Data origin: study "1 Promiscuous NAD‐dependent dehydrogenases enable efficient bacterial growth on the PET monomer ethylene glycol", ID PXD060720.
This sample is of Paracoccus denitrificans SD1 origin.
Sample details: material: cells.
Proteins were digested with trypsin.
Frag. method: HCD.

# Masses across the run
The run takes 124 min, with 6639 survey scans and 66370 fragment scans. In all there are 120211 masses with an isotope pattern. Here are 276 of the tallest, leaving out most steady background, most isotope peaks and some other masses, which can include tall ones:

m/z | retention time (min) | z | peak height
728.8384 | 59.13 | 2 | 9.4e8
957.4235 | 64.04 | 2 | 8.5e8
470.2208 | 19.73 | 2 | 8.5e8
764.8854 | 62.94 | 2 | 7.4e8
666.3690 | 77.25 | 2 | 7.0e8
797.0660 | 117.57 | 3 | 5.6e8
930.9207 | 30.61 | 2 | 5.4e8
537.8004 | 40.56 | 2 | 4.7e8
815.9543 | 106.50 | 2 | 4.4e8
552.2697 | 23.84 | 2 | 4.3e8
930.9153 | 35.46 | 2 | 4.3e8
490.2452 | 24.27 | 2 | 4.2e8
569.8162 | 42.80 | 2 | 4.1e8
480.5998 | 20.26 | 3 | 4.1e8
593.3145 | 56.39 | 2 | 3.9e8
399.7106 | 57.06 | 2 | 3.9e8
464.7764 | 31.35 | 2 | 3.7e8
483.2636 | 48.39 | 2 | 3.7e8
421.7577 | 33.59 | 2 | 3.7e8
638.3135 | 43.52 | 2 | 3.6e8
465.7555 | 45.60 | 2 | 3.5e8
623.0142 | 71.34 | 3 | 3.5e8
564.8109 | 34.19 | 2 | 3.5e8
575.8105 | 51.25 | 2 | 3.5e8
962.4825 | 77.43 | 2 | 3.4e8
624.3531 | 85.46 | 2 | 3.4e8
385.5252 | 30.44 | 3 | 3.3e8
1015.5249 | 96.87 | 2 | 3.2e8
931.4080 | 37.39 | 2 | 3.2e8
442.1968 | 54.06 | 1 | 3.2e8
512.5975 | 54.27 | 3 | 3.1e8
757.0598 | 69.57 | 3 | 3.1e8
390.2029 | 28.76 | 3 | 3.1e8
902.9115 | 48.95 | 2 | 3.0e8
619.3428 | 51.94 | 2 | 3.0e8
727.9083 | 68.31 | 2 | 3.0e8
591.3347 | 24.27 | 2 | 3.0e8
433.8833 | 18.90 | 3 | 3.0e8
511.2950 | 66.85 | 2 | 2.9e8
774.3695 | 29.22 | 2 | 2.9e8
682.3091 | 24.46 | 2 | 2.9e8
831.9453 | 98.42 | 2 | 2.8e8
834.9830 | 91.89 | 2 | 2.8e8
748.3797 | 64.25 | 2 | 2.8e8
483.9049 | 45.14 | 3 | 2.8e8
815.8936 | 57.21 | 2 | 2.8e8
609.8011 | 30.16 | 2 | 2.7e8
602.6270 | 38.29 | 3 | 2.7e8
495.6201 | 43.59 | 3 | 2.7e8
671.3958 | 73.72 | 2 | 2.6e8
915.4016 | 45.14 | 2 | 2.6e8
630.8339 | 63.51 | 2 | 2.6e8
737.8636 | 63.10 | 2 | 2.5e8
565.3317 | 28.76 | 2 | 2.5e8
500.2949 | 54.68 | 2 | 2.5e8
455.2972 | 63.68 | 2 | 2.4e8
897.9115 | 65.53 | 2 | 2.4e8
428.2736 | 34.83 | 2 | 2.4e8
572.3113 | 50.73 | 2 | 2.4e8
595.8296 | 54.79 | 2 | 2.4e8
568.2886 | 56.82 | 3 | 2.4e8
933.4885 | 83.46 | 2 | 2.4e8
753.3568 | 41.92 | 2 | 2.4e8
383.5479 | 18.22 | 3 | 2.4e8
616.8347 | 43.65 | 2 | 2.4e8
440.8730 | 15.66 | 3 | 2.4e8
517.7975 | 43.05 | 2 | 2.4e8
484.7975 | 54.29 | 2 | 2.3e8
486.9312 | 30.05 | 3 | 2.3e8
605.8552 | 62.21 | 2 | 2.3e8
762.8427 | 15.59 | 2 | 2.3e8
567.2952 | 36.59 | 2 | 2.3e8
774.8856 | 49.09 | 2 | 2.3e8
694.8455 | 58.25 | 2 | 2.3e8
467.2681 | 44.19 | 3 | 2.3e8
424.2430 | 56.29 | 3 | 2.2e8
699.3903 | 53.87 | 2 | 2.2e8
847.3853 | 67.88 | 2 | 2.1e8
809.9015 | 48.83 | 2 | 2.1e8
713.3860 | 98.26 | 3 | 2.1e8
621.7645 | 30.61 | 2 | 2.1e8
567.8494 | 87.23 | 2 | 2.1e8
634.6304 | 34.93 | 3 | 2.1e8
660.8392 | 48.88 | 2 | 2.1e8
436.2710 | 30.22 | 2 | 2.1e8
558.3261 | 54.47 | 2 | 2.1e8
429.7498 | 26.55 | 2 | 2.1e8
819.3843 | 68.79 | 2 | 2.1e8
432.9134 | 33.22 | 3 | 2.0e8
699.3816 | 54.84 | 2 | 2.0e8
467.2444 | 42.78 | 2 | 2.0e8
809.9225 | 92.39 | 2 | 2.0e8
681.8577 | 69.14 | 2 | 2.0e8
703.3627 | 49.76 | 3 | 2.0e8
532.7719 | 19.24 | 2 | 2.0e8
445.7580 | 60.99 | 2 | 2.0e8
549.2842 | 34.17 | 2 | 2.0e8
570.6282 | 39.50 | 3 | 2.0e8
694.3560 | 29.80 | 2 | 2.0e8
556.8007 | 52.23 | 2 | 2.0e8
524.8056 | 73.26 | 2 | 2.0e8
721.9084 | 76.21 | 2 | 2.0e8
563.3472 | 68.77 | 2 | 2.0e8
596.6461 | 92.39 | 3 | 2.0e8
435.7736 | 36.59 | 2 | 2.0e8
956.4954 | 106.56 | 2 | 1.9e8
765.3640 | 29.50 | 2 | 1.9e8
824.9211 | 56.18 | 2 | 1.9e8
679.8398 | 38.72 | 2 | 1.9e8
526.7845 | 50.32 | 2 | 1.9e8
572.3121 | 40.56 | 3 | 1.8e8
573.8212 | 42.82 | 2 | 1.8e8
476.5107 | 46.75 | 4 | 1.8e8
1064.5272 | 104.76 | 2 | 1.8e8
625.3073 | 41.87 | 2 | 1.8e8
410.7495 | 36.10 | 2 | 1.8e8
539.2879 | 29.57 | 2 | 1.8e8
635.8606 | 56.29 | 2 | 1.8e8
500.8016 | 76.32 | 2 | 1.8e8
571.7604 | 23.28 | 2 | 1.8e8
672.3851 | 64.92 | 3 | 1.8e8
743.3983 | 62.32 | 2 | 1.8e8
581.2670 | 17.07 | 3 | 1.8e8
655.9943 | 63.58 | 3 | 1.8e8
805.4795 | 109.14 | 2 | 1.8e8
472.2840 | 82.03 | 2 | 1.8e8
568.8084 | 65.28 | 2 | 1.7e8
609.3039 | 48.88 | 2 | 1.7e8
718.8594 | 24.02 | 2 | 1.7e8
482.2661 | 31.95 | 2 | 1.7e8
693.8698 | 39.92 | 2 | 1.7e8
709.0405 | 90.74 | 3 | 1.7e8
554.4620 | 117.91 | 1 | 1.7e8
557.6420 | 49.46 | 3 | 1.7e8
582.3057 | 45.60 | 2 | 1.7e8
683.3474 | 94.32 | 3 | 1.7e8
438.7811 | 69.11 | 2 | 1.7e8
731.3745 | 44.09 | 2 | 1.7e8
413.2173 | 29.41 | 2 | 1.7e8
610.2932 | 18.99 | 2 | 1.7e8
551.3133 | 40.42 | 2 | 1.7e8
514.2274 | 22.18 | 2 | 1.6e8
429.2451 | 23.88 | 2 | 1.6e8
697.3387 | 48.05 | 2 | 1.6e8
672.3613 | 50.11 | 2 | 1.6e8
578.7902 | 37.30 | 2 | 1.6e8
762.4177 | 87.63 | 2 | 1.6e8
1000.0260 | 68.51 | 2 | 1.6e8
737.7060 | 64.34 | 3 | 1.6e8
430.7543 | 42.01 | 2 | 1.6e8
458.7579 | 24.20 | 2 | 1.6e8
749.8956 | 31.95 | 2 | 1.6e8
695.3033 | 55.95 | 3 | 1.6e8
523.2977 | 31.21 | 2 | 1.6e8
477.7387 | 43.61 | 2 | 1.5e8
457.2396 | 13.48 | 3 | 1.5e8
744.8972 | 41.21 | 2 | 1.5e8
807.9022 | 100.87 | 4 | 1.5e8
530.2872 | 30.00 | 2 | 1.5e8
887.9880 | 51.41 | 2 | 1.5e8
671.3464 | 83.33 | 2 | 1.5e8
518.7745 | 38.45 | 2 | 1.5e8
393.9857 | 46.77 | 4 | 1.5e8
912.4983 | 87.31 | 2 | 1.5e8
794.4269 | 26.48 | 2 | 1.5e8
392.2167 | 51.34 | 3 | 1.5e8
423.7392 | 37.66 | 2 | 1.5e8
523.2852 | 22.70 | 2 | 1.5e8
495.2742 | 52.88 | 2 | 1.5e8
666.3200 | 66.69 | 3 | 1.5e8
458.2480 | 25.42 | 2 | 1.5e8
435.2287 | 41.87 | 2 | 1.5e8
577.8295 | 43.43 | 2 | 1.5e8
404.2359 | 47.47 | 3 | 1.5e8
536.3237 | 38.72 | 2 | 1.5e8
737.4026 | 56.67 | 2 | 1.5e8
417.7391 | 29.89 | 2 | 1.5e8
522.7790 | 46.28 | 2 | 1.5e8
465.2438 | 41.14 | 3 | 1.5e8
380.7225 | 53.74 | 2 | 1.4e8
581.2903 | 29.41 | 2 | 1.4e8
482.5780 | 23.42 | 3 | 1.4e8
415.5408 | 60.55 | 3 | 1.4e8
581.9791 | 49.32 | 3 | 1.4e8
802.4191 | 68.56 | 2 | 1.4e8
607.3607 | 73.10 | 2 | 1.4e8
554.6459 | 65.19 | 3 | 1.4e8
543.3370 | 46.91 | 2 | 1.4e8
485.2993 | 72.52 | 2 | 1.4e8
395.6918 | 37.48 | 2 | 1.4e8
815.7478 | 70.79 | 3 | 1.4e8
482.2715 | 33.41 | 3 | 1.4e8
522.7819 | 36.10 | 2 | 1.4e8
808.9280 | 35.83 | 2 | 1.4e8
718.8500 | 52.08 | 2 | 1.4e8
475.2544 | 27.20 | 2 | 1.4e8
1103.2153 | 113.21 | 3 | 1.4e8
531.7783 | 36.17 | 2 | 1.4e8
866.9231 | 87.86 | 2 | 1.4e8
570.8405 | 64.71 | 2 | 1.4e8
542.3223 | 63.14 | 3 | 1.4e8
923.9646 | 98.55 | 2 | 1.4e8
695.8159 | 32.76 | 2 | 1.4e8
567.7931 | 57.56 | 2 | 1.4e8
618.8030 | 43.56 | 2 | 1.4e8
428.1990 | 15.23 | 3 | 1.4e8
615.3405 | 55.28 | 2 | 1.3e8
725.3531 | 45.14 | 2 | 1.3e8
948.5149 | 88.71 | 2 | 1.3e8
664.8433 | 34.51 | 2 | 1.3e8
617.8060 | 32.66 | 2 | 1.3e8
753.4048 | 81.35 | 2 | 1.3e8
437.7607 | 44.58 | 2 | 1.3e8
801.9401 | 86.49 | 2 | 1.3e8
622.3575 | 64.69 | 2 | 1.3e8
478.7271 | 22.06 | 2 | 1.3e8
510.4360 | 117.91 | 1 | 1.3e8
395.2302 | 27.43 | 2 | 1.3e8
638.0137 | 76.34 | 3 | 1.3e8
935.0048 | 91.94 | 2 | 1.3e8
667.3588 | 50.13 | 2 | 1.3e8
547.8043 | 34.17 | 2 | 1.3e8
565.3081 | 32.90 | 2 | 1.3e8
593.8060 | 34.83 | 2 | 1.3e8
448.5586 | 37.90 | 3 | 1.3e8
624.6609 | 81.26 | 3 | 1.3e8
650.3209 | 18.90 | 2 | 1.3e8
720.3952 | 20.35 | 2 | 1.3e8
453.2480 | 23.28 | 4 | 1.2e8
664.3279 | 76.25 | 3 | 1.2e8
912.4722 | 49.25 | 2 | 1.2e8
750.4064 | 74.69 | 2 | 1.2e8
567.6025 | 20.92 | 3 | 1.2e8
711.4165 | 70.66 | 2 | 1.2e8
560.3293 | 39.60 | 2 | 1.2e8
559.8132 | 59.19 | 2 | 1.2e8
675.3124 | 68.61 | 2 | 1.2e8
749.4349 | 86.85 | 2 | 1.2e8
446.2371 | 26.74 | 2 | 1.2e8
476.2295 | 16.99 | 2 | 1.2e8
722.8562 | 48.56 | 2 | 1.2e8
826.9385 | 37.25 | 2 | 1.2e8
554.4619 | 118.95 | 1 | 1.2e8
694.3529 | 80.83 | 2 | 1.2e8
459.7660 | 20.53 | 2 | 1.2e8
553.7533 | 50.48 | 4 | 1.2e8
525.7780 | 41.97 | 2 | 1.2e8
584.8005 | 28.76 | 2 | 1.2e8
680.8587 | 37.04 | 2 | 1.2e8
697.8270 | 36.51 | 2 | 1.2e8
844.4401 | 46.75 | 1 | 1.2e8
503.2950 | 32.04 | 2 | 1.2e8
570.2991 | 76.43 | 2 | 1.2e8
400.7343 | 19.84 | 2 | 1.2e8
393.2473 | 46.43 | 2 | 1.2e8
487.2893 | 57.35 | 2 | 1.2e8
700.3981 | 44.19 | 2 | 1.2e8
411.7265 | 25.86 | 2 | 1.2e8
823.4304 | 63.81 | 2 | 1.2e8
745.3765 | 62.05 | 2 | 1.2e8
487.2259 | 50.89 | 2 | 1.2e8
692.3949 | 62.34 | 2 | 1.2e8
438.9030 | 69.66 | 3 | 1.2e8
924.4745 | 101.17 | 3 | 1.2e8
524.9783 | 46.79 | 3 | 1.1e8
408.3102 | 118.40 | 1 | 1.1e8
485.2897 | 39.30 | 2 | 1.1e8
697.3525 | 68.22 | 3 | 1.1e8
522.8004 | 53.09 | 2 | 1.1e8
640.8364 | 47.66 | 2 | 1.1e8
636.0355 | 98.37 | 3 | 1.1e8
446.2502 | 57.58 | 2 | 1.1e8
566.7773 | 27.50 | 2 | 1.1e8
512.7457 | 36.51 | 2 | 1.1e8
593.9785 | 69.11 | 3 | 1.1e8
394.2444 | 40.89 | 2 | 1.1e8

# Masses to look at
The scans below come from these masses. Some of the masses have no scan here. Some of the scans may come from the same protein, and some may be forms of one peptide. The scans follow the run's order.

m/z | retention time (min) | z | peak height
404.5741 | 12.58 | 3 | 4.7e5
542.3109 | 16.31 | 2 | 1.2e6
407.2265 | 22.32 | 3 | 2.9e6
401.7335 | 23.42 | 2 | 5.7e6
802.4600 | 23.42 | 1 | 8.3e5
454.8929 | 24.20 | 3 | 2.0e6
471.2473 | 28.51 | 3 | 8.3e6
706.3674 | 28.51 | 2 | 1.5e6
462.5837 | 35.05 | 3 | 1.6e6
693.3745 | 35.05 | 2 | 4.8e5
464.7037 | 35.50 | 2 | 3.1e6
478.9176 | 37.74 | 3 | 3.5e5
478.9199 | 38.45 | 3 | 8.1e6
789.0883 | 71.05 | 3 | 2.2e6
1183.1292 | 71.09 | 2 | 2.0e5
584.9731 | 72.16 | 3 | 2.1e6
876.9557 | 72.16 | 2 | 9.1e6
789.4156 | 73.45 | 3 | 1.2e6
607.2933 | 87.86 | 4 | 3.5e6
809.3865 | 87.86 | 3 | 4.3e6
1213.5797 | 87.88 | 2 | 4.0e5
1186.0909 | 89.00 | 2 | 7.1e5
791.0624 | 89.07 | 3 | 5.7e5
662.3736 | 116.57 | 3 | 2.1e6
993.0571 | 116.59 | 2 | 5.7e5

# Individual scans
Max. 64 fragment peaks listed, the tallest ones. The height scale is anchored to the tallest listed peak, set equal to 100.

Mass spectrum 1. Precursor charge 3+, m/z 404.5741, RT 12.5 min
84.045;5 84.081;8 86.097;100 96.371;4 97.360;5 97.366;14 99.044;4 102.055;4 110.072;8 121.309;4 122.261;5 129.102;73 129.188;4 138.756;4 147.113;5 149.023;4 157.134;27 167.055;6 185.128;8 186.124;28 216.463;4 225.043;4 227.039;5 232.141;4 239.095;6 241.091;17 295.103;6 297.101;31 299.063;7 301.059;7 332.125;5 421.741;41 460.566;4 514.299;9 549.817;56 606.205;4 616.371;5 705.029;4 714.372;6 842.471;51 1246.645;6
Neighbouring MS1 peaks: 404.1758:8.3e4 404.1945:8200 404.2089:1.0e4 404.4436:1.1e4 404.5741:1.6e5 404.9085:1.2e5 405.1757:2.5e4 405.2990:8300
Ion assignments:
y1: 147.113
y5: 616.371
y7: 842.471
y7^2: 421.741
y9^2: 514.299
y10^2: 549.817
b2: 185.128
y1-H2O: 129.102
a2: 157.134
GK internal: 186.124
imm(E-H2O): 84.045
imm(K-NH3): 84.081
imm(L/I): 86.097
imm(E): 102.055
Candidate: LAGKPEAEIRK
ID confidence: high, 99%

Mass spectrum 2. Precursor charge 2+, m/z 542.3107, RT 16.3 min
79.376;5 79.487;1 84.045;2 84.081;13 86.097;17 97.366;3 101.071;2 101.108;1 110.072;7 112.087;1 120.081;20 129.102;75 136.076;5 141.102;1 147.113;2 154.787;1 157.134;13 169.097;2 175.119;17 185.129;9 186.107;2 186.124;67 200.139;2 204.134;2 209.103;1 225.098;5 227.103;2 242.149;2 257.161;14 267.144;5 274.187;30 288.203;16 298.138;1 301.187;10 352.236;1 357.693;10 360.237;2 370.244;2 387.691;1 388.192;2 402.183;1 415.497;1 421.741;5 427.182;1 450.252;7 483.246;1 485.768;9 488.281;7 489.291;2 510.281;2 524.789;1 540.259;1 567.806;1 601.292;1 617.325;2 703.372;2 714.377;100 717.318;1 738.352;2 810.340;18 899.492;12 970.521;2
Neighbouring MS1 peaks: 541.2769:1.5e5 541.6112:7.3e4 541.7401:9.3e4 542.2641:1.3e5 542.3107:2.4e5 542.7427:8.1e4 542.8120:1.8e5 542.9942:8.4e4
Against scan 1, this peptide measures about 128.09 Da lighter. Shared peaks include that scan's b2. Moved by the same mass, divided by the ion's charge: scan 1's y5 to 488.281 (y4 here), y7 to 714.377 (y6 here), y7^2 to 357.693 (y6^2 here), y9^2 to 450.252 (y8^2 here), y10^2 to 485.768 (y9^2 here).
Ion assignments:
y1: 175.119
y2: 288.203
y4: 488.281
y5: 617.325
y6: 714.377
y6^2: 357.693
y7^2: 421.741
y8: 899.492
y8^2: 450.252
y9^2: 485.768
b2: 185.129
b3: 242.149
b4: 370.244
b4-H2O: 352.236
a2: 157.134
GK internal: 186.124
PE internal: 227.103
AGK internal: 257.161
PEA internal: 298.138
PEAE internal: 427.182
imm(E-H2O): 84.045
imm(K-NH3): 84.081
imm(L/I): 86.097
imm(K): 101.108
imm(R-NH3): 112.087
Candidate: LAGKPEAEIR
ID confidence: high, 99%

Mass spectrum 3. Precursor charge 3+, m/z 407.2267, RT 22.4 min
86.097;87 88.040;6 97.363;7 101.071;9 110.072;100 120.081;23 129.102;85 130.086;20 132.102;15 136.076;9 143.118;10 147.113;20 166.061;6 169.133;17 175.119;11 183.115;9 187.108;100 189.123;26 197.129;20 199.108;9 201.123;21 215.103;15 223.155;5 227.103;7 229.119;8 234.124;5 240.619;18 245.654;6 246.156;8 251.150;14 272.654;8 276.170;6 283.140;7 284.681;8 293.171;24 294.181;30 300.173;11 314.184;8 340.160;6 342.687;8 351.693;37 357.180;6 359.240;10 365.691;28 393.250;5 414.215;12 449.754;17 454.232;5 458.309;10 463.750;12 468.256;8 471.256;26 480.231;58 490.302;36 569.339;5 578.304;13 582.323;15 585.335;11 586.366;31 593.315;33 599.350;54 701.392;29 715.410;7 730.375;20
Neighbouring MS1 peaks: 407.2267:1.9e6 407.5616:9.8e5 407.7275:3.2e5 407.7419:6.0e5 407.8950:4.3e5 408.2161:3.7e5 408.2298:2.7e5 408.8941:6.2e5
Ion assignments:
y1: 147.113
y2: 294.181
y3: 393.250
y3^2: 197.129
y4: 490.302
y4^2: 245.654
y5^2: 314.184
b4: 480.231
b4^2: 240.619
b5: 593.315
b6: 730.375
b6^2: 365.691
b7^2: 414.215
b8^2: 463.750
y1-H2O: 129.102
y1-NH3: 130.086
y2-H2O: 276.170
b6-NH3^2: 357.180
DL-CO internal: 201.123
LH-CO internal: 223.155
DL internal: 229.119
LH internal: 251.150
imm(L/I): 86.097
imm(D): 88.040
imm(H): 110.072
imm(F): 120.081
Candidate: RAHDLHPVFK
ID confidence: high, 99%

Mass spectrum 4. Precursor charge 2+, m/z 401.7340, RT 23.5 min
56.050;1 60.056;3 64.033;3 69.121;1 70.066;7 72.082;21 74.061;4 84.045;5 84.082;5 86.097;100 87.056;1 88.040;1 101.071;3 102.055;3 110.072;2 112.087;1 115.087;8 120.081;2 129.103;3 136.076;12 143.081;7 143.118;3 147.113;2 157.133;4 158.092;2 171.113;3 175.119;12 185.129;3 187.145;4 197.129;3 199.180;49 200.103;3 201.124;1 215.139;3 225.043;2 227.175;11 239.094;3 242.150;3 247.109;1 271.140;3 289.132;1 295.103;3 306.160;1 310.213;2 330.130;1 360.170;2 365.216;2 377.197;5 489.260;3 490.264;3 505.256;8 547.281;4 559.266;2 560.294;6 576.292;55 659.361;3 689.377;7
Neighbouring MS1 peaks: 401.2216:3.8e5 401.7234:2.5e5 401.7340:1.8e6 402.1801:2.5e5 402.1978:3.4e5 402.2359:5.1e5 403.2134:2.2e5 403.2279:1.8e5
Ion assignments:
y1: 175.119
y2: 306.160
y3: 377.197
y4: 505.256
y5: 576.292
y6: 689.377
b2: 227.175
y1-NH3: 158.092
y2-NH3: 289.132
y3-NH3: 360.170
y5-NH3: 559.266
a2: 199.180
IA-CO internal: 157.133
IA internal: 185.129
AQ internal: 200.103
AQA internal: 271.140
imm(Q-NH3): 84.045
imm(L/I): 86.097
imm(Q): 101.071
imm(R-NH3): 112.087
Candidate: LIAQAMR
ID confidence: high, 99%

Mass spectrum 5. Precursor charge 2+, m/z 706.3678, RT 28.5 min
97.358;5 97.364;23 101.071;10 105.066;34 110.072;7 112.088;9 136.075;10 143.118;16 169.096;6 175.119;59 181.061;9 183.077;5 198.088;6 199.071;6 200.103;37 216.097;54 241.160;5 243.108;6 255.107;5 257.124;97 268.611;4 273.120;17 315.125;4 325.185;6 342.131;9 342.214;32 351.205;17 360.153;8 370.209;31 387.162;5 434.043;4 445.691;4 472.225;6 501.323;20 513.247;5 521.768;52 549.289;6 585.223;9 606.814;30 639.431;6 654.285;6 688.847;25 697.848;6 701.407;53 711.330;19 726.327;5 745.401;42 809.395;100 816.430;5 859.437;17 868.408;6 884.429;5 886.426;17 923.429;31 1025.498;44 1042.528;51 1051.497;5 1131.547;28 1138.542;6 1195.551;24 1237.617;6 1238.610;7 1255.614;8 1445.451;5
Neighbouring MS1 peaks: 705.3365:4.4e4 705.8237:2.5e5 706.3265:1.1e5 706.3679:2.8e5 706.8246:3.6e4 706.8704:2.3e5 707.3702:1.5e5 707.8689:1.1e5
Ion assignments:
y1: 175.119
y4: 501.323
y6: 701.407
y6^2: 351.205
y7: 816.430
y9: 1042.528
y9^2: 521.768
y11^2: 606.814
b2: 200.103
b3: 257.124
b4: 370.209
b7: 711.330
b12: 1237.617
y9-NH3: 1025.498
b2-NH3: 183.077
a4: 342.214
parent-NH3^2: 697.848
PED internal: 342.131
imm(Q): 101.071
imm(R-NH3): 112.088
b12 13C: 1238.610
Candidate: AQGLPEDAEGLRR
ID confidence: high, 99%
Looks chimeric with: SQGSQNPYNM[+15.9949]IR [z=2] - b2 216.097, b3 273.120, b4 360.153, y6 809.395, y8 1051.497, y10 1195.551

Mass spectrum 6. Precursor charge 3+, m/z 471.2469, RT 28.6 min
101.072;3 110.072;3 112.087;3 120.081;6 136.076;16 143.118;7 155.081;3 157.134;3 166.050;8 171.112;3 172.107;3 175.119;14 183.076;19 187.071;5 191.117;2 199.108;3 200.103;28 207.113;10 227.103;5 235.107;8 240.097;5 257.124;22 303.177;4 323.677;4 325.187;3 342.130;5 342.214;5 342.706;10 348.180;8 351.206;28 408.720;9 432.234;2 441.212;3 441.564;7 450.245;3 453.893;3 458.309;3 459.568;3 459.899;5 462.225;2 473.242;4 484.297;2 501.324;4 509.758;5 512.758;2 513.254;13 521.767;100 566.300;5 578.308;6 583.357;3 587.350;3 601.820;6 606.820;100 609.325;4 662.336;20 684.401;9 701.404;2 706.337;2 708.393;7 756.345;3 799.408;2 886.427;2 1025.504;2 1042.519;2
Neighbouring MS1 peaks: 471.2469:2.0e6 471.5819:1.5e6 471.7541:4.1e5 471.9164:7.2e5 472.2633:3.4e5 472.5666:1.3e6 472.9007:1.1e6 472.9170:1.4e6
Same neutral mass as scan 5, in a different charge state and at about the same time. The peaks in common include that scan's b3, y1, y4, y6, y6^2, y9, y9^2 and y11^2.
Ion assignments:
y1: 175.119
y4: 501.324
y6: 701.404
y6^2: 351.206
y7^2: 408.720
y8^2: 473.242
y9: 1042.519
y9^2: 521.767
y10^2: 578.308
y11^2: 606.820
b2: 200.103
b3: 257.124
y4-NH3: 484.297
y7-NH3: 799.408
y9-NH3: 1025.504
y9-H2O^2: 512.758
y9-NH3^2: 513.254
y12-NH3^2: 662.336
b2-NH3: 183.076
b3-NH3: 240.097
a2: 172.107
GL-CO internal: 143.118
GL internal: 171.112
DA internal: 187.071
PE-CO internal: 199.108
PE internal: 227.103
PED internal: 342.130
imm(Q): 101.072
imm(R-NH3): 112.087
Candidate: AQGLPEDAEGLRR
ID confidence: high, 99%

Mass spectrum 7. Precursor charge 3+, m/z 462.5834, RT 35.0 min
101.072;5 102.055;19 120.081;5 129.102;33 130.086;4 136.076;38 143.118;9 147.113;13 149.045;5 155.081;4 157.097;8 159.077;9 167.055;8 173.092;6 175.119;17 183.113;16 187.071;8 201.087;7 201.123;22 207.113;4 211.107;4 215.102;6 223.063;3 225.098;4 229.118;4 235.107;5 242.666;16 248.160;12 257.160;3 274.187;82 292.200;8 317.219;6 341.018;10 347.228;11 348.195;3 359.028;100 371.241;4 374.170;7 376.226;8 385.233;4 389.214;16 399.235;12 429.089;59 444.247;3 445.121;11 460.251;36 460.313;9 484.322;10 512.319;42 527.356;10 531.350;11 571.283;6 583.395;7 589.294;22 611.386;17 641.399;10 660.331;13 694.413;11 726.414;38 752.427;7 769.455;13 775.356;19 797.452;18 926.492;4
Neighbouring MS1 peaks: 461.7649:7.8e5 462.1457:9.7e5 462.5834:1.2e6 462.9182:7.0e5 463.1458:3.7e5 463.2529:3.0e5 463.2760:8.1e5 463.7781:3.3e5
Ion assignments:
y1: 175.119
y2: 274.187
y3: 389.214
y4: 460.251
y5: 589.294
y6: 660.331
y7: 775.356
b3: 399.235
b4: 512.319
b5: 611.386
b6: 726.414
b7: 797.452
b8: 926.492
y2-NH3: 257.160
y5-H2O: 571.283
a3: 371.241
a4: 484.322
a5: 583.395
imm(E): 102.055
Candidate: LREIVDAEADVR
ID confidence: high, 99%
Looks chimeric with: GVQNPIGLK [z=2] - y1 147.113, b2 157.097, y3 317.219, y5 527.356, y6 641.399, y7 769.455

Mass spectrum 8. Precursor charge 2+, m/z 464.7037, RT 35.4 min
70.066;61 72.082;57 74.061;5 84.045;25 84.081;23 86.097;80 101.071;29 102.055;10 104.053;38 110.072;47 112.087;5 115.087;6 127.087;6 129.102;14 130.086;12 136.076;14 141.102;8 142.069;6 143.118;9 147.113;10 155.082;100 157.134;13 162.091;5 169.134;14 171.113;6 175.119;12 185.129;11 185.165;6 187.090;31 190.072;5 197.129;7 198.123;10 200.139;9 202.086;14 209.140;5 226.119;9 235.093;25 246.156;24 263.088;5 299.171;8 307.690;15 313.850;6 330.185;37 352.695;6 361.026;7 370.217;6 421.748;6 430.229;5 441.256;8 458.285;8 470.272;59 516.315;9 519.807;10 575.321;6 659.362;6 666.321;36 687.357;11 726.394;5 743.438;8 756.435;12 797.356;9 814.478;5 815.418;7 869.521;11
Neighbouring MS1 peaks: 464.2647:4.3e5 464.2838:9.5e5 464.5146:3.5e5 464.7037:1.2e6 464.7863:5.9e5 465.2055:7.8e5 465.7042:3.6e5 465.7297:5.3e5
Ion assignments:
y1: 175.119
y2: 246.156
y6: 666.321
y7: 797.356
b2: 263.088
a2: 235.093
imm(T): 74.061
imm(M): 104.053
imm(R-NH3): 112.087
Candidate: MMGFTDAR
ID confidence: fairly high, 90%
Looks chimeric with: IANIAANIK [z=2] - y1 147.113, b2 185.129, b3 299.171, y5 516.315, y7 743.438, y8 814.478

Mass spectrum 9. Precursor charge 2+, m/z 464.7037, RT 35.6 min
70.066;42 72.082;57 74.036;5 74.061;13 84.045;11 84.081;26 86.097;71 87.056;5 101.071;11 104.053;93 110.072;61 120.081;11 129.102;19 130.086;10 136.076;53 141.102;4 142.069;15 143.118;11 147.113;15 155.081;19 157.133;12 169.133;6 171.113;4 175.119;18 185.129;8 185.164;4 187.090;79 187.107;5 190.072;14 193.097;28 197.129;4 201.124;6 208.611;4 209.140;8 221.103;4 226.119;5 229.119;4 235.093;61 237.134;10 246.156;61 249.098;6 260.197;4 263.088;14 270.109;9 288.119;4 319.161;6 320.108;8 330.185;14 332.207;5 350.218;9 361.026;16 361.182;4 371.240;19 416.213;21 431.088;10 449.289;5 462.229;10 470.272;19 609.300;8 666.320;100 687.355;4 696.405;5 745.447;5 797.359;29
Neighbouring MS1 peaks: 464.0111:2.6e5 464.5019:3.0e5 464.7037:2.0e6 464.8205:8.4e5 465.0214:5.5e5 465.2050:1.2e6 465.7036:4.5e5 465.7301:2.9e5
The same precursor as scan 8 and at about the same time. The peaks in common include that scan's b2, y1, y2, y6 and y7.
Ion assignments:
y1: 175.119
y2: 246.156
y3: 361.182
y4: 462.229
y5: 609.300
y6: 666.320
y7: 797.359
b2: 263.088
b3: 320.108
a2: 235.093
TDA-H2O internal: 270.109
TDA internal: 288.119
imm(T): 74.061
imm(M): 104.053
imm(F): 120.081
Candidate: MMGFTDAR
ID confidence: high, 99%

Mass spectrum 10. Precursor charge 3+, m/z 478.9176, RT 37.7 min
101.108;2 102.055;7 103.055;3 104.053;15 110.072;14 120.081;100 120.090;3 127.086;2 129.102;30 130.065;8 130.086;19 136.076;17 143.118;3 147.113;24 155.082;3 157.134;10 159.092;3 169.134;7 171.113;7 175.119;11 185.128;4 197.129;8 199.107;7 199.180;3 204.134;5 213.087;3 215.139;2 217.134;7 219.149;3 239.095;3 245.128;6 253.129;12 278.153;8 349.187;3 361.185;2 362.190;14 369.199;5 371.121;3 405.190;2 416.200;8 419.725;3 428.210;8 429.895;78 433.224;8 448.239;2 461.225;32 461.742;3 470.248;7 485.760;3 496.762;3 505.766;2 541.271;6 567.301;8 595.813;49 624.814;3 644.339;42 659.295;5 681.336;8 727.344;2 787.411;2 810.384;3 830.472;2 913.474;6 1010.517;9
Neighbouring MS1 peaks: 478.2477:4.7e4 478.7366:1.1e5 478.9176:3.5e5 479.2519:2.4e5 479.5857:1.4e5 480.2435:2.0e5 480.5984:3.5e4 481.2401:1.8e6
Ion assignments:
y1: 147.113
y2: 278.153
y3: 349.187
y10^2: 567.301
y11^2: 595.813
y12^2: 644.339
y12^3: 429.895
b2: 245.128
y1-H2O: 129.102
y1-NH3: 130.086
a2: 217.134
PG-CO internal: 127.086
PG internal: 155.082
LT-H2O internal: 197.129
LT internal: 215.139
imm(K): 101.108
imm(E): 102.055
imm(M): 104.053
imm(F): 120.081
Candidate: FPGSRPELTTAMK
ID confidence: high, 99%

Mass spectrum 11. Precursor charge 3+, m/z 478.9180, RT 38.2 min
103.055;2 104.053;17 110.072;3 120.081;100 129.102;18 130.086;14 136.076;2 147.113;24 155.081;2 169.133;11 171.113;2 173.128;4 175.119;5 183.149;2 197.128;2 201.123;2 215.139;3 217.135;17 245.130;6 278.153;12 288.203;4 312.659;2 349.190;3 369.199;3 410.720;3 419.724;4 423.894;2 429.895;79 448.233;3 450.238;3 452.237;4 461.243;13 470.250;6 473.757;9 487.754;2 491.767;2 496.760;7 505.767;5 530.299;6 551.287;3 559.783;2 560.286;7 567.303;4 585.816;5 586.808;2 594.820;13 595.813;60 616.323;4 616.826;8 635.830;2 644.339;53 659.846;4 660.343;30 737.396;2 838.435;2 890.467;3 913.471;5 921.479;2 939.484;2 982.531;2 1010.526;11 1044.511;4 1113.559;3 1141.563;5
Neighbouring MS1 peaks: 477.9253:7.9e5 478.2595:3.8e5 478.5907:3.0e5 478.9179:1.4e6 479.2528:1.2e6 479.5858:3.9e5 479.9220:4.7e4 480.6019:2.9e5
Same precursor as scan 10 and at about the same time. Recurring here: scan 10's b2, y1, y2, y3, y10^2, y11^2, y12^2 and y12^3.
Ion assignments:
y1: 147.113
y2: 278.153
y3: 349.190
y4: 450.238
y5: 551.287
y8: 890.467
y10^2: 567.303
y11^2: 595.813
y12^2: 644.339
y12^3: 429.895
b2: 245.130
y1-H2O: 129.102
y1-NH3: 130.086
y11-H2O^2: 586.808
y12-NH3^2: 635.830
a2: 217.135
PG internal: 155.081
LT-H2O internal: 197.128
LT internal: 215.139
imm(M): 104.053
imm(F): 120.081
Candidate: FPGSRPELTTAMK
ID confidence: high, 99%

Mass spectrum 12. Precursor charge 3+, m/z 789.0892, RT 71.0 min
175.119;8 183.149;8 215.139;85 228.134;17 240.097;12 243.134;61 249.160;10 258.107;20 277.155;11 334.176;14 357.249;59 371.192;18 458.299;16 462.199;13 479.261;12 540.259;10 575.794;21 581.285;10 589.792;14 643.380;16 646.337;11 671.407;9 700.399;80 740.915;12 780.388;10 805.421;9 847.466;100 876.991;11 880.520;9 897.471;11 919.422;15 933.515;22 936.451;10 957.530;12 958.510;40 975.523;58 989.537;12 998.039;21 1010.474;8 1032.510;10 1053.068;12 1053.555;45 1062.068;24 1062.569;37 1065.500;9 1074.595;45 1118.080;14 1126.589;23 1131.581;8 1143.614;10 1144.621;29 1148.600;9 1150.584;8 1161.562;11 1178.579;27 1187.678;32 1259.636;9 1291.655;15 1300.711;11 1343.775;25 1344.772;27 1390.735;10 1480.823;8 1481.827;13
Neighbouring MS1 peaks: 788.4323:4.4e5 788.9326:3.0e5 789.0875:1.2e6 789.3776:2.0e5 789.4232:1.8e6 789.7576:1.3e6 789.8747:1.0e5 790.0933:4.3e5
Ion assignments:
y3: 357.249
y4: 458.299
y6: 643.380
y7: 700.399
y8: 847.466
y9: 975.523
y10: 1074.595
y11: 1187.678
y13: 1343.775
y14: 1480.823
y14^2: 740.915
y18^2: 933.515
y19^2: 998.039
y20^2: 1062.068
y21^2: 1126.589
b2: 243.134
b3: 371.192
b10^2: 540.259
b11: 1178.579
b11^2: 589.792
b12: 1291.655
b12^2: 646.337
b13: 1390.735
y9-NH3: 958.510
y9-H2O^2: 479.261
y20-H2O^2: 1053.068
y21-NH3^2: 1118.080
b11-NH3: 1161.562
b11-NH3^2: 581.285
a2: 215.139
a11: 1150.584
VQ internal: 228.134
EQ-H2O internal: 240.097
EQ internal: 258.107
y20^2 13C: 1062.569
y13 13C: 1344.772
y14 13C: 1481.827
Candidate: IEQENGTLHGVIVQFGGQTPLK
ID confidence: high, 99%

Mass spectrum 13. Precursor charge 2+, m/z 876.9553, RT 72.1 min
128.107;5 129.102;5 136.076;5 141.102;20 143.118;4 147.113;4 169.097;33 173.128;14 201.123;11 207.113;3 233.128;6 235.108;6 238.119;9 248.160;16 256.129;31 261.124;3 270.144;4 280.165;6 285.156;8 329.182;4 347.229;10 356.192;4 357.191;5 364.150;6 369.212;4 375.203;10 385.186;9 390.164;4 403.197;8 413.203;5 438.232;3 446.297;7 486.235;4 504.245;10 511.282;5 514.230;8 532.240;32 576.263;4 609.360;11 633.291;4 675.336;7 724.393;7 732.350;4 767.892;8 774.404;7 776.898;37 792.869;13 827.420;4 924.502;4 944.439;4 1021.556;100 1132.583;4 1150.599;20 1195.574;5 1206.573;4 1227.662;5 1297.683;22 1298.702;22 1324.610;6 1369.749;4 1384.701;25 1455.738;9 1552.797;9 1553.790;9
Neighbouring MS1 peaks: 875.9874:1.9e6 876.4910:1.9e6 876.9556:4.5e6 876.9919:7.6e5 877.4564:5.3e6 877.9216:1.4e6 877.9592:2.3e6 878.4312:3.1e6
Ion assignments:
y1: 147.113
y2: 248.160
y3: 347.229
y4: 446.297
y5: 609.360
y6: 724.393
y8: 924.502
y9: 1021.556
y9^2: 511.282
y10: 1150.599
y12: 1384.701
y13: 1455.738
y14: 1552.797
y14^2: 776.898
y15^2: 827.420
b2: 201.123
b4: 369.212
b7: 732.350
y1-H2O: 129.102
y10-H2O: 1132.583
y14-H2O^2: 767.892
b3-H2O: 280.165
b5-H2O: 438.232
a2: 173.128
PA-CO internal: 141.102
PA internal: 169.097
SF-CO internal: 207.113
SF internal: 235.108
PAS-H2O internal: 238.119
PAS internal: 256.129
TPA internal: 270.144
SFE internal: 364.150
PASF internal: 403.197
PSID internal: 413.203
PASFE internal: 532.240
PSIDY internal: 576.263
PSIDYV internal: 675.336
imm(Y): 136.076
y14 13C: 1553.790
Candidate: VTPASFEPSIDYVVTK
ID confidence: high, 99%

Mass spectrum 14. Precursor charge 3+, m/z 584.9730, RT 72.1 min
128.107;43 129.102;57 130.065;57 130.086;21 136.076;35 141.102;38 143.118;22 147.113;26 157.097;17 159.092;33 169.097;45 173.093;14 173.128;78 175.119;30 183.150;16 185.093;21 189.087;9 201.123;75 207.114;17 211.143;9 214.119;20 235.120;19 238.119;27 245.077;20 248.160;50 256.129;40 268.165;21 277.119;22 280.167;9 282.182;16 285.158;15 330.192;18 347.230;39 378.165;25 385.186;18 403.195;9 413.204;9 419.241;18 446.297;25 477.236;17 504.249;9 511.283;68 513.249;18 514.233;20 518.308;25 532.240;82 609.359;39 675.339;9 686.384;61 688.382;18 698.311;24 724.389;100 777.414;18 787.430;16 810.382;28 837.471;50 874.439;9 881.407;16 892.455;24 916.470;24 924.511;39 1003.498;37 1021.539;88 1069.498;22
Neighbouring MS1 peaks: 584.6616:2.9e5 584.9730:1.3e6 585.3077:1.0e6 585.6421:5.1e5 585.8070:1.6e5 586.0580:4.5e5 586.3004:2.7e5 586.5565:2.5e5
Same neutral mass as scan 13, at another charge and at about the same time. Recurring here: that scan's y1, y2, y3, y4, y5, y6, y8 and y9^2.
Ion assignments:
y1: 147.113
y2: 248.160
y3: 347.230
y4: 446.297
y5: 609.359
y6: 724.389
y7: 837.471
y7^2: 419.241
y8: 924.511
y9^2: 511.283
b2: 201.123
y1-H2O: 129.102
y1-NH3: 130.086
b3-H2O: 280.167
a2: 173.128
PAS-H2O internal: 238.119
PAS internal: 256.129
DYV internal: 378.165
PASF internal: 403.195
PSID internal: 413.204
DYVV internal: 477.236
PASFE internal: 532.240
PSIDYV internal: 675.339
imm(Y): 136.076
Candidate: VTPASFEPSIDYVVTK
ID confidence: high, 99%

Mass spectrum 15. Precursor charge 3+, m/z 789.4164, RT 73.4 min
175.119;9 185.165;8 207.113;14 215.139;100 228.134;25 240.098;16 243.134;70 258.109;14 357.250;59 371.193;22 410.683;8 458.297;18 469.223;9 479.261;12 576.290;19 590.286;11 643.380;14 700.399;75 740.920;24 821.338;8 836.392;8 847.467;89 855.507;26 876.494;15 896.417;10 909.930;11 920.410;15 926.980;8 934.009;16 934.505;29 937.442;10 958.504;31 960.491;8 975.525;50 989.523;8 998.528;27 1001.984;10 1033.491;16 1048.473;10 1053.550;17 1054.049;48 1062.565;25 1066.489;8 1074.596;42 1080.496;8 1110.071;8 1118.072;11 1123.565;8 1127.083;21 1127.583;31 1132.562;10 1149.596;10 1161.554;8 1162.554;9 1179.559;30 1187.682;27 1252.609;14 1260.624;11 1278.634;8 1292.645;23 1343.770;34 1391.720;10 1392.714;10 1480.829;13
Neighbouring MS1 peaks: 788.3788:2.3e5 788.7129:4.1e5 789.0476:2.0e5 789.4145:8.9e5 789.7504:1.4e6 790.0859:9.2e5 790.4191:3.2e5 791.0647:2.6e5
Relative to scan 12, this peptide measures about 0.98 Da heavier. Recurring here: scan 12's y7, y8, y9, y10, y11, y13, y14 and y14^2. Moved by the same mass, divided by the ion's charge: that scan's b11 to 1179.559, b11^2 to 590.286, b12 to 1292.645, b13 to 1391.720, y18^2 to 934.009.
Ion assignments:
y3: 357.250
y4: 458.297
y6: 643.380
y7: 700.399
y8: 847.467
y9: 975.525
y10: 1074.596
y11: 1187.682
y13: 1343.770
y14: 1480.829
y14^2: 740.920
y17^2: 876.494
y18^2: 934.009
y19^2: 998.528
y20^2: 1062.565
y21^2: 1127.083
b2: 243.134
b3: 371.193
b10: 1080.496
b11: 1179.559
b11^2: 590.286
b12: 1292.645
b13: 1391.720
y9-NH3: 958.504
y9-H2O^2: 479.261
y19-H2O^2: 989.523
y20-H2O^2: 1053.550
y20-NH3^2: 1054.049
y21-H2O^2: 1118.072
b11-H2O: 1161.554
a2: 215.139
VQ internal: 228.134
EQ-H2O internal: 240.098
EQ internal: 258.109
y18^2 13C: 934.505
y21^2 13C: 1127.583
b11-H2O 13C: 1162.554
b13 13C: 1392.714
Candidate: IEQEN[+0.9840]GTLHGVIVQFGGQTPLK
ID confidence: high, 99%

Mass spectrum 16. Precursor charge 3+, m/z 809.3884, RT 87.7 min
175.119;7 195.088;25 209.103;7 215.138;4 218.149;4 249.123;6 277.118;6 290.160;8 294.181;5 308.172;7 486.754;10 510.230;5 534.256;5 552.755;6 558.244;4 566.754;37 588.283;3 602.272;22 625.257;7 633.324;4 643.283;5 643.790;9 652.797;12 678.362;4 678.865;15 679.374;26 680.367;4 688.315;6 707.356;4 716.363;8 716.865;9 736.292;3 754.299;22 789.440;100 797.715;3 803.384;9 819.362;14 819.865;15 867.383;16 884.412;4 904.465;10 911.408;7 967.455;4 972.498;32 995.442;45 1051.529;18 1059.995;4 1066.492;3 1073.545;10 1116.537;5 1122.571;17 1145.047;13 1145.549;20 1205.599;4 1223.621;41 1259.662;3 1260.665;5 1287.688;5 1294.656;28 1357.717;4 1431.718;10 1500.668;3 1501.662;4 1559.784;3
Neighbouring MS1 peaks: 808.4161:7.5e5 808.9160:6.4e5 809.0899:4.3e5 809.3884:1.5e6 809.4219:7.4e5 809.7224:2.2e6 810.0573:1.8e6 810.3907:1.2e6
Ion assignments:
y1: 175.119
y6: 789.440
y7: 904.465
y8: 1051.529
y9: 1122.571
y10: 1223.621
y11: 1294.656
y12: 1431.718
y12^2: 716.363
y13: 1559.784
y18^2: 1059.995
y19^2: 1116.537
y20^2: 1145.047
b2: 195.088
b3: 308.172
b5: 510.230
b6: 625.257
b7: 754.299
b8: 867.383
b9: 995.442
b10^2: 566.754
b11^2: 602.272
b12^2: 652.797
b13^2: 688.315
b15^2: 819.362
y10-H2O: 1205.599
y12-H2O^2: 707.356
b3-H2O: 290.160
b7-H2O: 736.292
b10-NH3^2: 558.244
b12-H2O^2: 643.790
parent-H2O^3: 803.384
HA internal: 209.103
y12^2 13C: 716.865
b15^2 13C: 819.865
y20^2 13C: 1145.549
Candidate: HGLSDDEIQHATAFDPWFLAR
ID confidence: high, 99%

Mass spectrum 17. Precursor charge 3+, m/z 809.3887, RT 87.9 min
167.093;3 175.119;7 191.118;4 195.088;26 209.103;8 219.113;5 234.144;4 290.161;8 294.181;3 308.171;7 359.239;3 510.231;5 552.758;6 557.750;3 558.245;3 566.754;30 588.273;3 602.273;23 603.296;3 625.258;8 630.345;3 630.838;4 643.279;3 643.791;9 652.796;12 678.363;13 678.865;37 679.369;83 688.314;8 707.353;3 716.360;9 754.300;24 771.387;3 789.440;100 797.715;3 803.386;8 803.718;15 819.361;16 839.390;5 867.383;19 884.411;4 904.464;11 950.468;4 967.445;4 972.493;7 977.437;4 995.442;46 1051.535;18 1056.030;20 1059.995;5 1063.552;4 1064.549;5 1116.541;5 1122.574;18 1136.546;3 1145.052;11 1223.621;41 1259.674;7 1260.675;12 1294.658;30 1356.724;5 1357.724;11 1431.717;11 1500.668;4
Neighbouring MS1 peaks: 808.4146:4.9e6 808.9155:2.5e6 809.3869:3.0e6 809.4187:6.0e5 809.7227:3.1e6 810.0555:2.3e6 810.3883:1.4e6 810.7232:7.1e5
Same precursor as scan 16 and at about the same time. Shared peaks include that scan's y9, y10, y11, y12, y12^2, y18^2, y19^2 and y20^2.
Ion assignments:
y1: 175.119
y3: 359.239
y6: 789.440
y7: 904.464
y8: 1051.535
y9: 1122.574
y10: 1223.621
y11: 1294.658
y12: 1431.717
y12^2: 716.360
y18^2: 1059.995
y19^2: 1116.541
y20^2: 1145.052
b2: 195.088
b3: 308.171
b5: 510.231
b6: 625.258
b7: 754.300
b8: 867.383
b9: 995.442
b10^2: 566.754
b11^2: 602.273
b12^2: 652.796
b13^2: 688.314
b15^2: 819.361
y12-H2O^2: 707.353
y13-H2O^2: 771.387
y20-NH3^2: 1136.546
b3-H2O: 290.161
b9-H2O: 977.437
b10-H2O^2: 557.750
b10-NH3^2: 558.245
b12-H2O^2: 643.791
a2: 167.093
a8: 839.390
a9: 967.445
parent-H2O^3: 803.386
parent-NH3^3: 803.718
AF-CO internal: 191.118
HA internal: 209.103
AF internal: 219.113
Candidate: HGLSDDEIQHATAFDPWFLAR
ID confidence: high, 99%

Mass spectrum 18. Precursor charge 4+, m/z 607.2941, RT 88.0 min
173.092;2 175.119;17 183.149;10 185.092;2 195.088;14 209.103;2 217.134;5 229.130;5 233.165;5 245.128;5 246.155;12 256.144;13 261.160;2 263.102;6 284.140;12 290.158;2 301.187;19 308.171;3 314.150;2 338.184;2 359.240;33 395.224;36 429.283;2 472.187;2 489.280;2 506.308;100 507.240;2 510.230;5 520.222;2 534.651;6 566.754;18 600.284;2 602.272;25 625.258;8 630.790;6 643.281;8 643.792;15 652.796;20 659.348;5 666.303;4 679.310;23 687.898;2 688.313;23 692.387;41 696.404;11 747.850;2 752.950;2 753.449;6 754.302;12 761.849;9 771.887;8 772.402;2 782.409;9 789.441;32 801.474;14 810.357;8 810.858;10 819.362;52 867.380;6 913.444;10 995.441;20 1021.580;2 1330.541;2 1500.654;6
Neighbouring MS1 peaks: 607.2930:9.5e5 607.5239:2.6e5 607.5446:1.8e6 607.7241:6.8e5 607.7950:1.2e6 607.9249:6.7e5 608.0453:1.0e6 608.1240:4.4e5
Same neutral mass as scan 17, at another charge and at about the same time. The peaks in common include scan 17's b10^2, b11^2, b12^2, b13^2, b15^2, y1, y3 and y6.
Ion assignments:
y1: 175.119
y2: 246.155
y3: 359.240
y4: 506.308
y5: 692.387
y6: 789.441
y6^2: 395.224
b2: 195.088
b3: 308.171
b5: 510.230
b6: 625.258
b7: 754.302
b8: 867.380
b9: 995.441
b10^2: 566.754
b11^2: 602.272
b12^2: 652.796
b13^2: 688.313
b14^2: 761.849
b15^2: 819.362
y2-NH3: 229.130
y4-NH3: 489.280
y5-NH3^2: 338.184
b3-H2O: 290.158
b12-H2O^2: 643.792
b13-H2O^2: 679.310
b15-H2O^2: 810.357
AT internal: 173.092
HA internal: 209.103
FL-CO internal: 233.165
PW-CO internal: 256.144
FL internal: 261.160
FD internal: 263.102
PW internal: 284.140
b15-H2O^2 13C: 810.858
Candidate: HGLSDDEIQHATAFDPWFLAR
ID confidence: high, 99%

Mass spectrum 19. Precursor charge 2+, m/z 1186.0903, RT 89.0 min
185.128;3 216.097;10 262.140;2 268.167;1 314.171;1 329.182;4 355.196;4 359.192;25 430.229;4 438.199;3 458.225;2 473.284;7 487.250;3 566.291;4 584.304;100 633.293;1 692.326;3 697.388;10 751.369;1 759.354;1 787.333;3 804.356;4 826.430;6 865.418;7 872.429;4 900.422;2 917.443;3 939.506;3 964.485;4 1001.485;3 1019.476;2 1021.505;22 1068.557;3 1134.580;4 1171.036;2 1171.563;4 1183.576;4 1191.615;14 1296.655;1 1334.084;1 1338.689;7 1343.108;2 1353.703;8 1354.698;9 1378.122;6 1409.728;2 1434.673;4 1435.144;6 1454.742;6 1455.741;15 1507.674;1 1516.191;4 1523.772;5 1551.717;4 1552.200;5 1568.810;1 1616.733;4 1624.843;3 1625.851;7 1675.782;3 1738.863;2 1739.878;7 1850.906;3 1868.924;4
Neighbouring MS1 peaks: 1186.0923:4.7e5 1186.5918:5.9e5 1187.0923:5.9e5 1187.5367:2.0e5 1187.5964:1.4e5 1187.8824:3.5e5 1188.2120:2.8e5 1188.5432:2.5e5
Ion assignments:
y2: 262.140
y3: 359.192
y4: 430.229
y5: 487.250
y6: 584.304
y7: 697.388
y8: 826.430
y9: 939.506
y10: 1068.557
y11: 1183.576
y14: 1454.742
y16: 1624.843
b2: 185.128
b6: 633.293
b8: 804.356
b9: 917.443
y6-H2O: 566.291
y18-NH3: 1850.906
b3-H2O: 268.167
b4-H2O: 355.196
b8-NH3: 787.333
b12-NH3: 1171.563
GLTG internal: 329.182
PGAPD internal: 438.199
Candidate: ALTSMENGLTGLDEIEIPGAPDK
ID confidence: high, 99%

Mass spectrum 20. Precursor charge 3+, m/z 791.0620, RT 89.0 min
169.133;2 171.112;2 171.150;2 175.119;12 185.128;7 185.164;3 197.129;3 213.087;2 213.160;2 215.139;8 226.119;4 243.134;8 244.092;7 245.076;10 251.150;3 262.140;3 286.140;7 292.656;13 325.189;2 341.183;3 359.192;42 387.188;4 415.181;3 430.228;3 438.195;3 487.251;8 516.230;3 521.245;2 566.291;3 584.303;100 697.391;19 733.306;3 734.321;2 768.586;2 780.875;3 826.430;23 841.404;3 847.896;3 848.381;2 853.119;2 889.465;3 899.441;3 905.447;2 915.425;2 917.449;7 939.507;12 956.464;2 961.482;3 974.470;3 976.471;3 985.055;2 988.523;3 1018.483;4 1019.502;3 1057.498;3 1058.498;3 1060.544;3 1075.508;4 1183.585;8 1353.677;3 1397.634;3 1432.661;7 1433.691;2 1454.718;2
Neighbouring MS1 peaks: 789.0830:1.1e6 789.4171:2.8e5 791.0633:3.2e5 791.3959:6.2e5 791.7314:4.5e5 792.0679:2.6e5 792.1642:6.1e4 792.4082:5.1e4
The same neutral mass as scan 19, in a different charge state and at about the same time. The peaks in common include scan 19's y3, y4, y5, y6, y7, y8, y9 and y11.
Ion assignments:
y2: 262.140
y3: 359.192
y4: 430.228
y5: 487.251
y6: 584.303
y6^2: 292.656
y7: 697.391
y8: 826.430
y9: 939.507
y11: 1183.585
y13: 1353.677
b2: 185.128
b10: 1018.483
b11: 1075.508
b14: 1432.661
y3-H2O: 341.183
y6-H2O: 566.291
b11-H2O: 1057.498
GL internal: 171.112
LT-H2O internal: 197.129
PD internal: 213.087
LT internal: 215.139
PGA internal: 226.119
EI internal: 243.134
EN internal: 244.092
DE internal: 245.076
GLD internal: 286.140
TGLD internal: 387.188
GLDE internal: 415.181
PGAPD internal: 438.195
b11-H2O 13C: 1058.498
Candidate: ALTSMENGLTGLDEIEIPGAPDK
ID confidence: high, 99%

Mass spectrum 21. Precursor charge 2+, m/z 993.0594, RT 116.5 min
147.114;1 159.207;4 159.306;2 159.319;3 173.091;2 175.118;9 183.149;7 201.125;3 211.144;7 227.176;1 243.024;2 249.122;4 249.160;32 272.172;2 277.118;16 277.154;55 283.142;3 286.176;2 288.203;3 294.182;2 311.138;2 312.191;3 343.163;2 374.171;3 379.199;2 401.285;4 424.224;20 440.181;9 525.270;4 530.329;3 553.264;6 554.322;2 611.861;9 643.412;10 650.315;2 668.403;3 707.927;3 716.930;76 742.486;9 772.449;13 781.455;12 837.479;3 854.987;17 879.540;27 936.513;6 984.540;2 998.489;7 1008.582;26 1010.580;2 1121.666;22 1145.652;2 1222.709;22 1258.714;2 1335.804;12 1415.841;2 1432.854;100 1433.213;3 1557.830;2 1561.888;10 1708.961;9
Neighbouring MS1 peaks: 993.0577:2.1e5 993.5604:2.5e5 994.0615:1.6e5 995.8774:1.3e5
Ion assignments:
y1: 175.118
y2: 288.203
y3: 401.285
y4: 530.329
y5: 643.412
y6: 742.486
y7: 879.540
y8: 1008.582
y9: 1121.666
y10: 1222.709
y10^2: 611.861
y11: 1335.804
y11^2: 668.403
y12: 1432.854
y12^2: 716.930
y13: 1561.888
y13^2: 781.455
y14: 1708.961
y14^2: 854.987
y15^2: 936.513
b2: 277.154
b3: 424.224
b4: 553.264
b5: 650.315
y12-H2O^2: 707.927
y13-H2O^2: 772.449
a2: 249.160
a4: 525.270
parent-NH3^2: 984.540
PL-CO internal: 183.149
PL internal: 211.144
IL internal: 227.176
FE-CO internal: 249.122
FE internal: 277.118
YF-CO internal: 283.142
PLT-H2O internal: 294.182
YF internal: 311.138
PLT internal: 312.191
FEP internal: 374.171
YFE internal: 440.181
PLTLE internal: 554.322
Candidate: LYFEPLTLEHVLEILR
ID confidence: high, 99%

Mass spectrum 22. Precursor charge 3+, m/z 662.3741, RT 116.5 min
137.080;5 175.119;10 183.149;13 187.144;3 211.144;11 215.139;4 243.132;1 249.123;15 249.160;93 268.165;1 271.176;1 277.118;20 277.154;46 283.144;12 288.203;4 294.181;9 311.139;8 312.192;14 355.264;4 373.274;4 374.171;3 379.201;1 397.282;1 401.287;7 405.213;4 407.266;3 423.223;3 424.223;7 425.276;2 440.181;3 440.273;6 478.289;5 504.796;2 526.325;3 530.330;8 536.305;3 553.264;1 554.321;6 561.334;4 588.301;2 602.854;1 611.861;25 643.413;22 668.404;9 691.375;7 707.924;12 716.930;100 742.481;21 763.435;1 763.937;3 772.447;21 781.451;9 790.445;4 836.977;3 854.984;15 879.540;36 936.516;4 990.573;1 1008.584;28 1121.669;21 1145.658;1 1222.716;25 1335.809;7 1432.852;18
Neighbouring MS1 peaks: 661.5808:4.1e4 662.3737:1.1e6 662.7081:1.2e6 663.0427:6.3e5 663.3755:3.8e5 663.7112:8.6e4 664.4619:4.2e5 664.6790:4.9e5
The same neutral mass as scan 21, at another charge and at about the same time. Recurring here: that scan's y10^2, y11, y11^2, y12, y12^2, y13^2, y14^2 and y15^2.
Ion assignments:
y1: 175.119
y2: 288.203
y3: 401.287
y4: 530.330
y5: 643.413
y6: 742.481
y7: 879.540
y7^2: 440.273
y8: 1008.584
y8^2: 504.796
y9: 1121.669
y9^2: 561.334
y10: 1222.716
y10^2: 611.861
y11: 1335.809
y11^2: 668.404
y12: 1432.852
y12^2: 716.930
y13^2: 781.451
y14^2: 854.984
y15^2: 936.516
b2: 277.154
b3: 424.223
b4: 553.264
y2-NH3: 271.176
y8-H2O: 990.573
y10-H2O^2: 602.854
y12-H2O^2: 707.924
y13-H2O^2: 772.447
a2: 249.160
PL-CO internal: 183.149
LT-CO internal: 187.144
PL internal: 211.144
LT internal: 215.139
LE internal: 243.132
FE-CO internal: 249.123
FE internal: 277.118
YF-CO internal: 283.144
PLT-H2O internal: 294.181
YF internal: 311.139
PLT internal: 312.192
FEP internal: 374.171
PLTL internal: 425.276
YFE internal: 440.181
PLTLE internal: 554.321
PLTLEH internal: 691.375
Candidate: LYFEPLTLEHVLEILR
ID confidence: high, 99%

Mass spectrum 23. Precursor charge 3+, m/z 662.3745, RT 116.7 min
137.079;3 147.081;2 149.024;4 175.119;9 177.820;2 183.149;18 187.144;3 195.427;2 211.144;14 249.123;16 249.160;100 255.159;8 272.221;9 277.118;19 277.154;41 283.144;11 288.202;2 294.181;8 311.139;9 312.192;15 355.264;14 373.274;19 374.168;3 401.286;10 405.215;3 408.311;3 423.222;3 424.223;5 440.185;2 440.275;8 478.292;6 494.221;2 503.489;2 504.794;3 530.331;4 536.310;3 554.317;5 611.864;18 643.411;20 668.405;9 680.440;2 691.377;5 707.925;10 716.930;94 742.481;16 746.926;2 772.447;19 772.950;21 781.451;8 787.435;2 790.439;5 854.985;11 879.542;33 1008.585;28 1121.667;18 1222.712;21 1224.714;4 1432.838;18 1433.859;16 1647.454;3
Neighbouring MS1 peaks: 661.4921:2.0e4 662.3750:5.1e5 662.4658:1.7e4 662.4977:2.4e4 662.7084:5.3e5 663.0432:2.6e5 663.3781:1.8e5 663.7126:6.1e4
Same precursor as scan 22 and at about the same time. Recurring here: that scan's y9, y10, y10^2, y11^2, y12, y12^2, y13^2 and y14^2.
Ion assignments:
y1: 175.119
y2: 288.202
y3: 401.286
y4: 530.331
y5: 643.411
y6: 742.481
y7: 879.542
y7^2: 440.275
y8: 1008.585
y8^2: 504.794
y9: 1121.667
y10: 1222.712
y10^2: 611.864
y11^2: 668.405
y12: 1432.838
y12^2: 716.930
y13^2: 781.451
y14^2: 854.985
b2: 277.154
b3: 424.223
y12-H2O^2: 707.925
y13-H2O^2: 772.447
a2: 249.160
PL-CO internal: 183.149
PL internal: 211.144
FE-CO internal: 249.123
FE internal: 277.118
YF-CO internal: 283.144
PLT-H2O internal: 294.181
YF internal: 311.139
PLT internal: 312.192
FEP internal: 374.168
YFE internal: 440.185
PLTLE internal: 554.317
PLTLEH internal: 691.377
y13-H2O^2 13C: 772.950
Candidate: LYFEPLTLEHVLEILR
ID confidence: high, 99%

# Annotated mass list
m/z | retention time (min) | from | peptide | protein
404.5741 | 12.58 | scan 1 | LAGKPEAEIRK | carB
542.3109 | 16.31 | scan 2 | LAGKPEAEIR | carB
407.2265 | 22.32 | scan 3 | RAHDLHPVFK | carB
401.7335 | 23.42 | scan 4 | LIAQAMR | carB
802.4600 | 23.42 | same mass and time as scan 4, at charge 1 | LIAQAMR | carB
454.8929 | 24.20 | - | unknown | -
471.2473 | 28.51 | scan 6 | AQGLPEDAEGLRR | carB
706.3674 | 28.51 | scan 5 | AQGLPEDAEGLRR | carB
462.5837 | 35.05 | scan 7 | LREIVDAEADVR | carB
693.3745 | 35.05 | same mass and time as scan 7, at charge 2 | LREIVDAEADVR | carB
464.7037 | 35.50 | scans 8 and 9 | MMGFTDAR | carB
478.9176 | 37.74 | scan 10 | FPGSRPELTTAMK | carB
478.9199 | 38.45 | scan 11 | FPGSRPELTTAMK | carB
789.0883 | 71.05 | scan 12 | IEQENGTLHGVIVQFGGQTPLK | carB
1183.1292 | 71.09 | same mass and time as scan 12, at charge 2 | IEQENGTLHGVIVQFGGQTPLK | carB
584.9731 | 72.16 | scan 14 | VTPASFEPSIDYVVTK | carB
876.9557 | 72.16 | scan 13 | VTPASFEPSIDYVVTK | carB
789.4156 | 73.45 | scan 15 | IEQEN[+0.9840]GTLHGVIVQFGGQTPLK | carB
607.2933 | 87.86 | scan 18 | HGLSDDEIQHATAFDPWFLAR | carB
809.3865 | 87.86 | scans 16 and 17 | HGLSDDEIQHATAFDPWFLAR | carB
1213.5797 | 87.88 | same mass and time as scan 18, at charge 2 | HGLSDDEIQHATAFDPWFLAR | carB
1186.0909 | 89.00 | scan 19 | ALTSMENGLTGLDEIEIPGAPDK | carB
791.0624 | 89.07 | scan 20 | ALTSMENGLTGLDEIEIPGAPDK | carB
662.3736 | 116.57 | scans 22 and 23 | LYFEPLTLEHVLEILR | carB
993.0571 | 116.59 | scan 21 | LYFEPLTLEHVLEILR | carB

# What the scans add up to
- Scans 1, 2, 3, 4, 5, 6, 7, 8, 9, 10, 11, 12, 13, 14, 15, 16, 17, 18, 19, 20, 21, 22 and 23: 13 peptides of Carbamoyl phosphate synthase large chain (carB, A1B380). These scans cover residues 355-370, 379-391, 410-432, 449-501, 504-511, 515-525, 528-537 and 631-668 of its 1110 residues.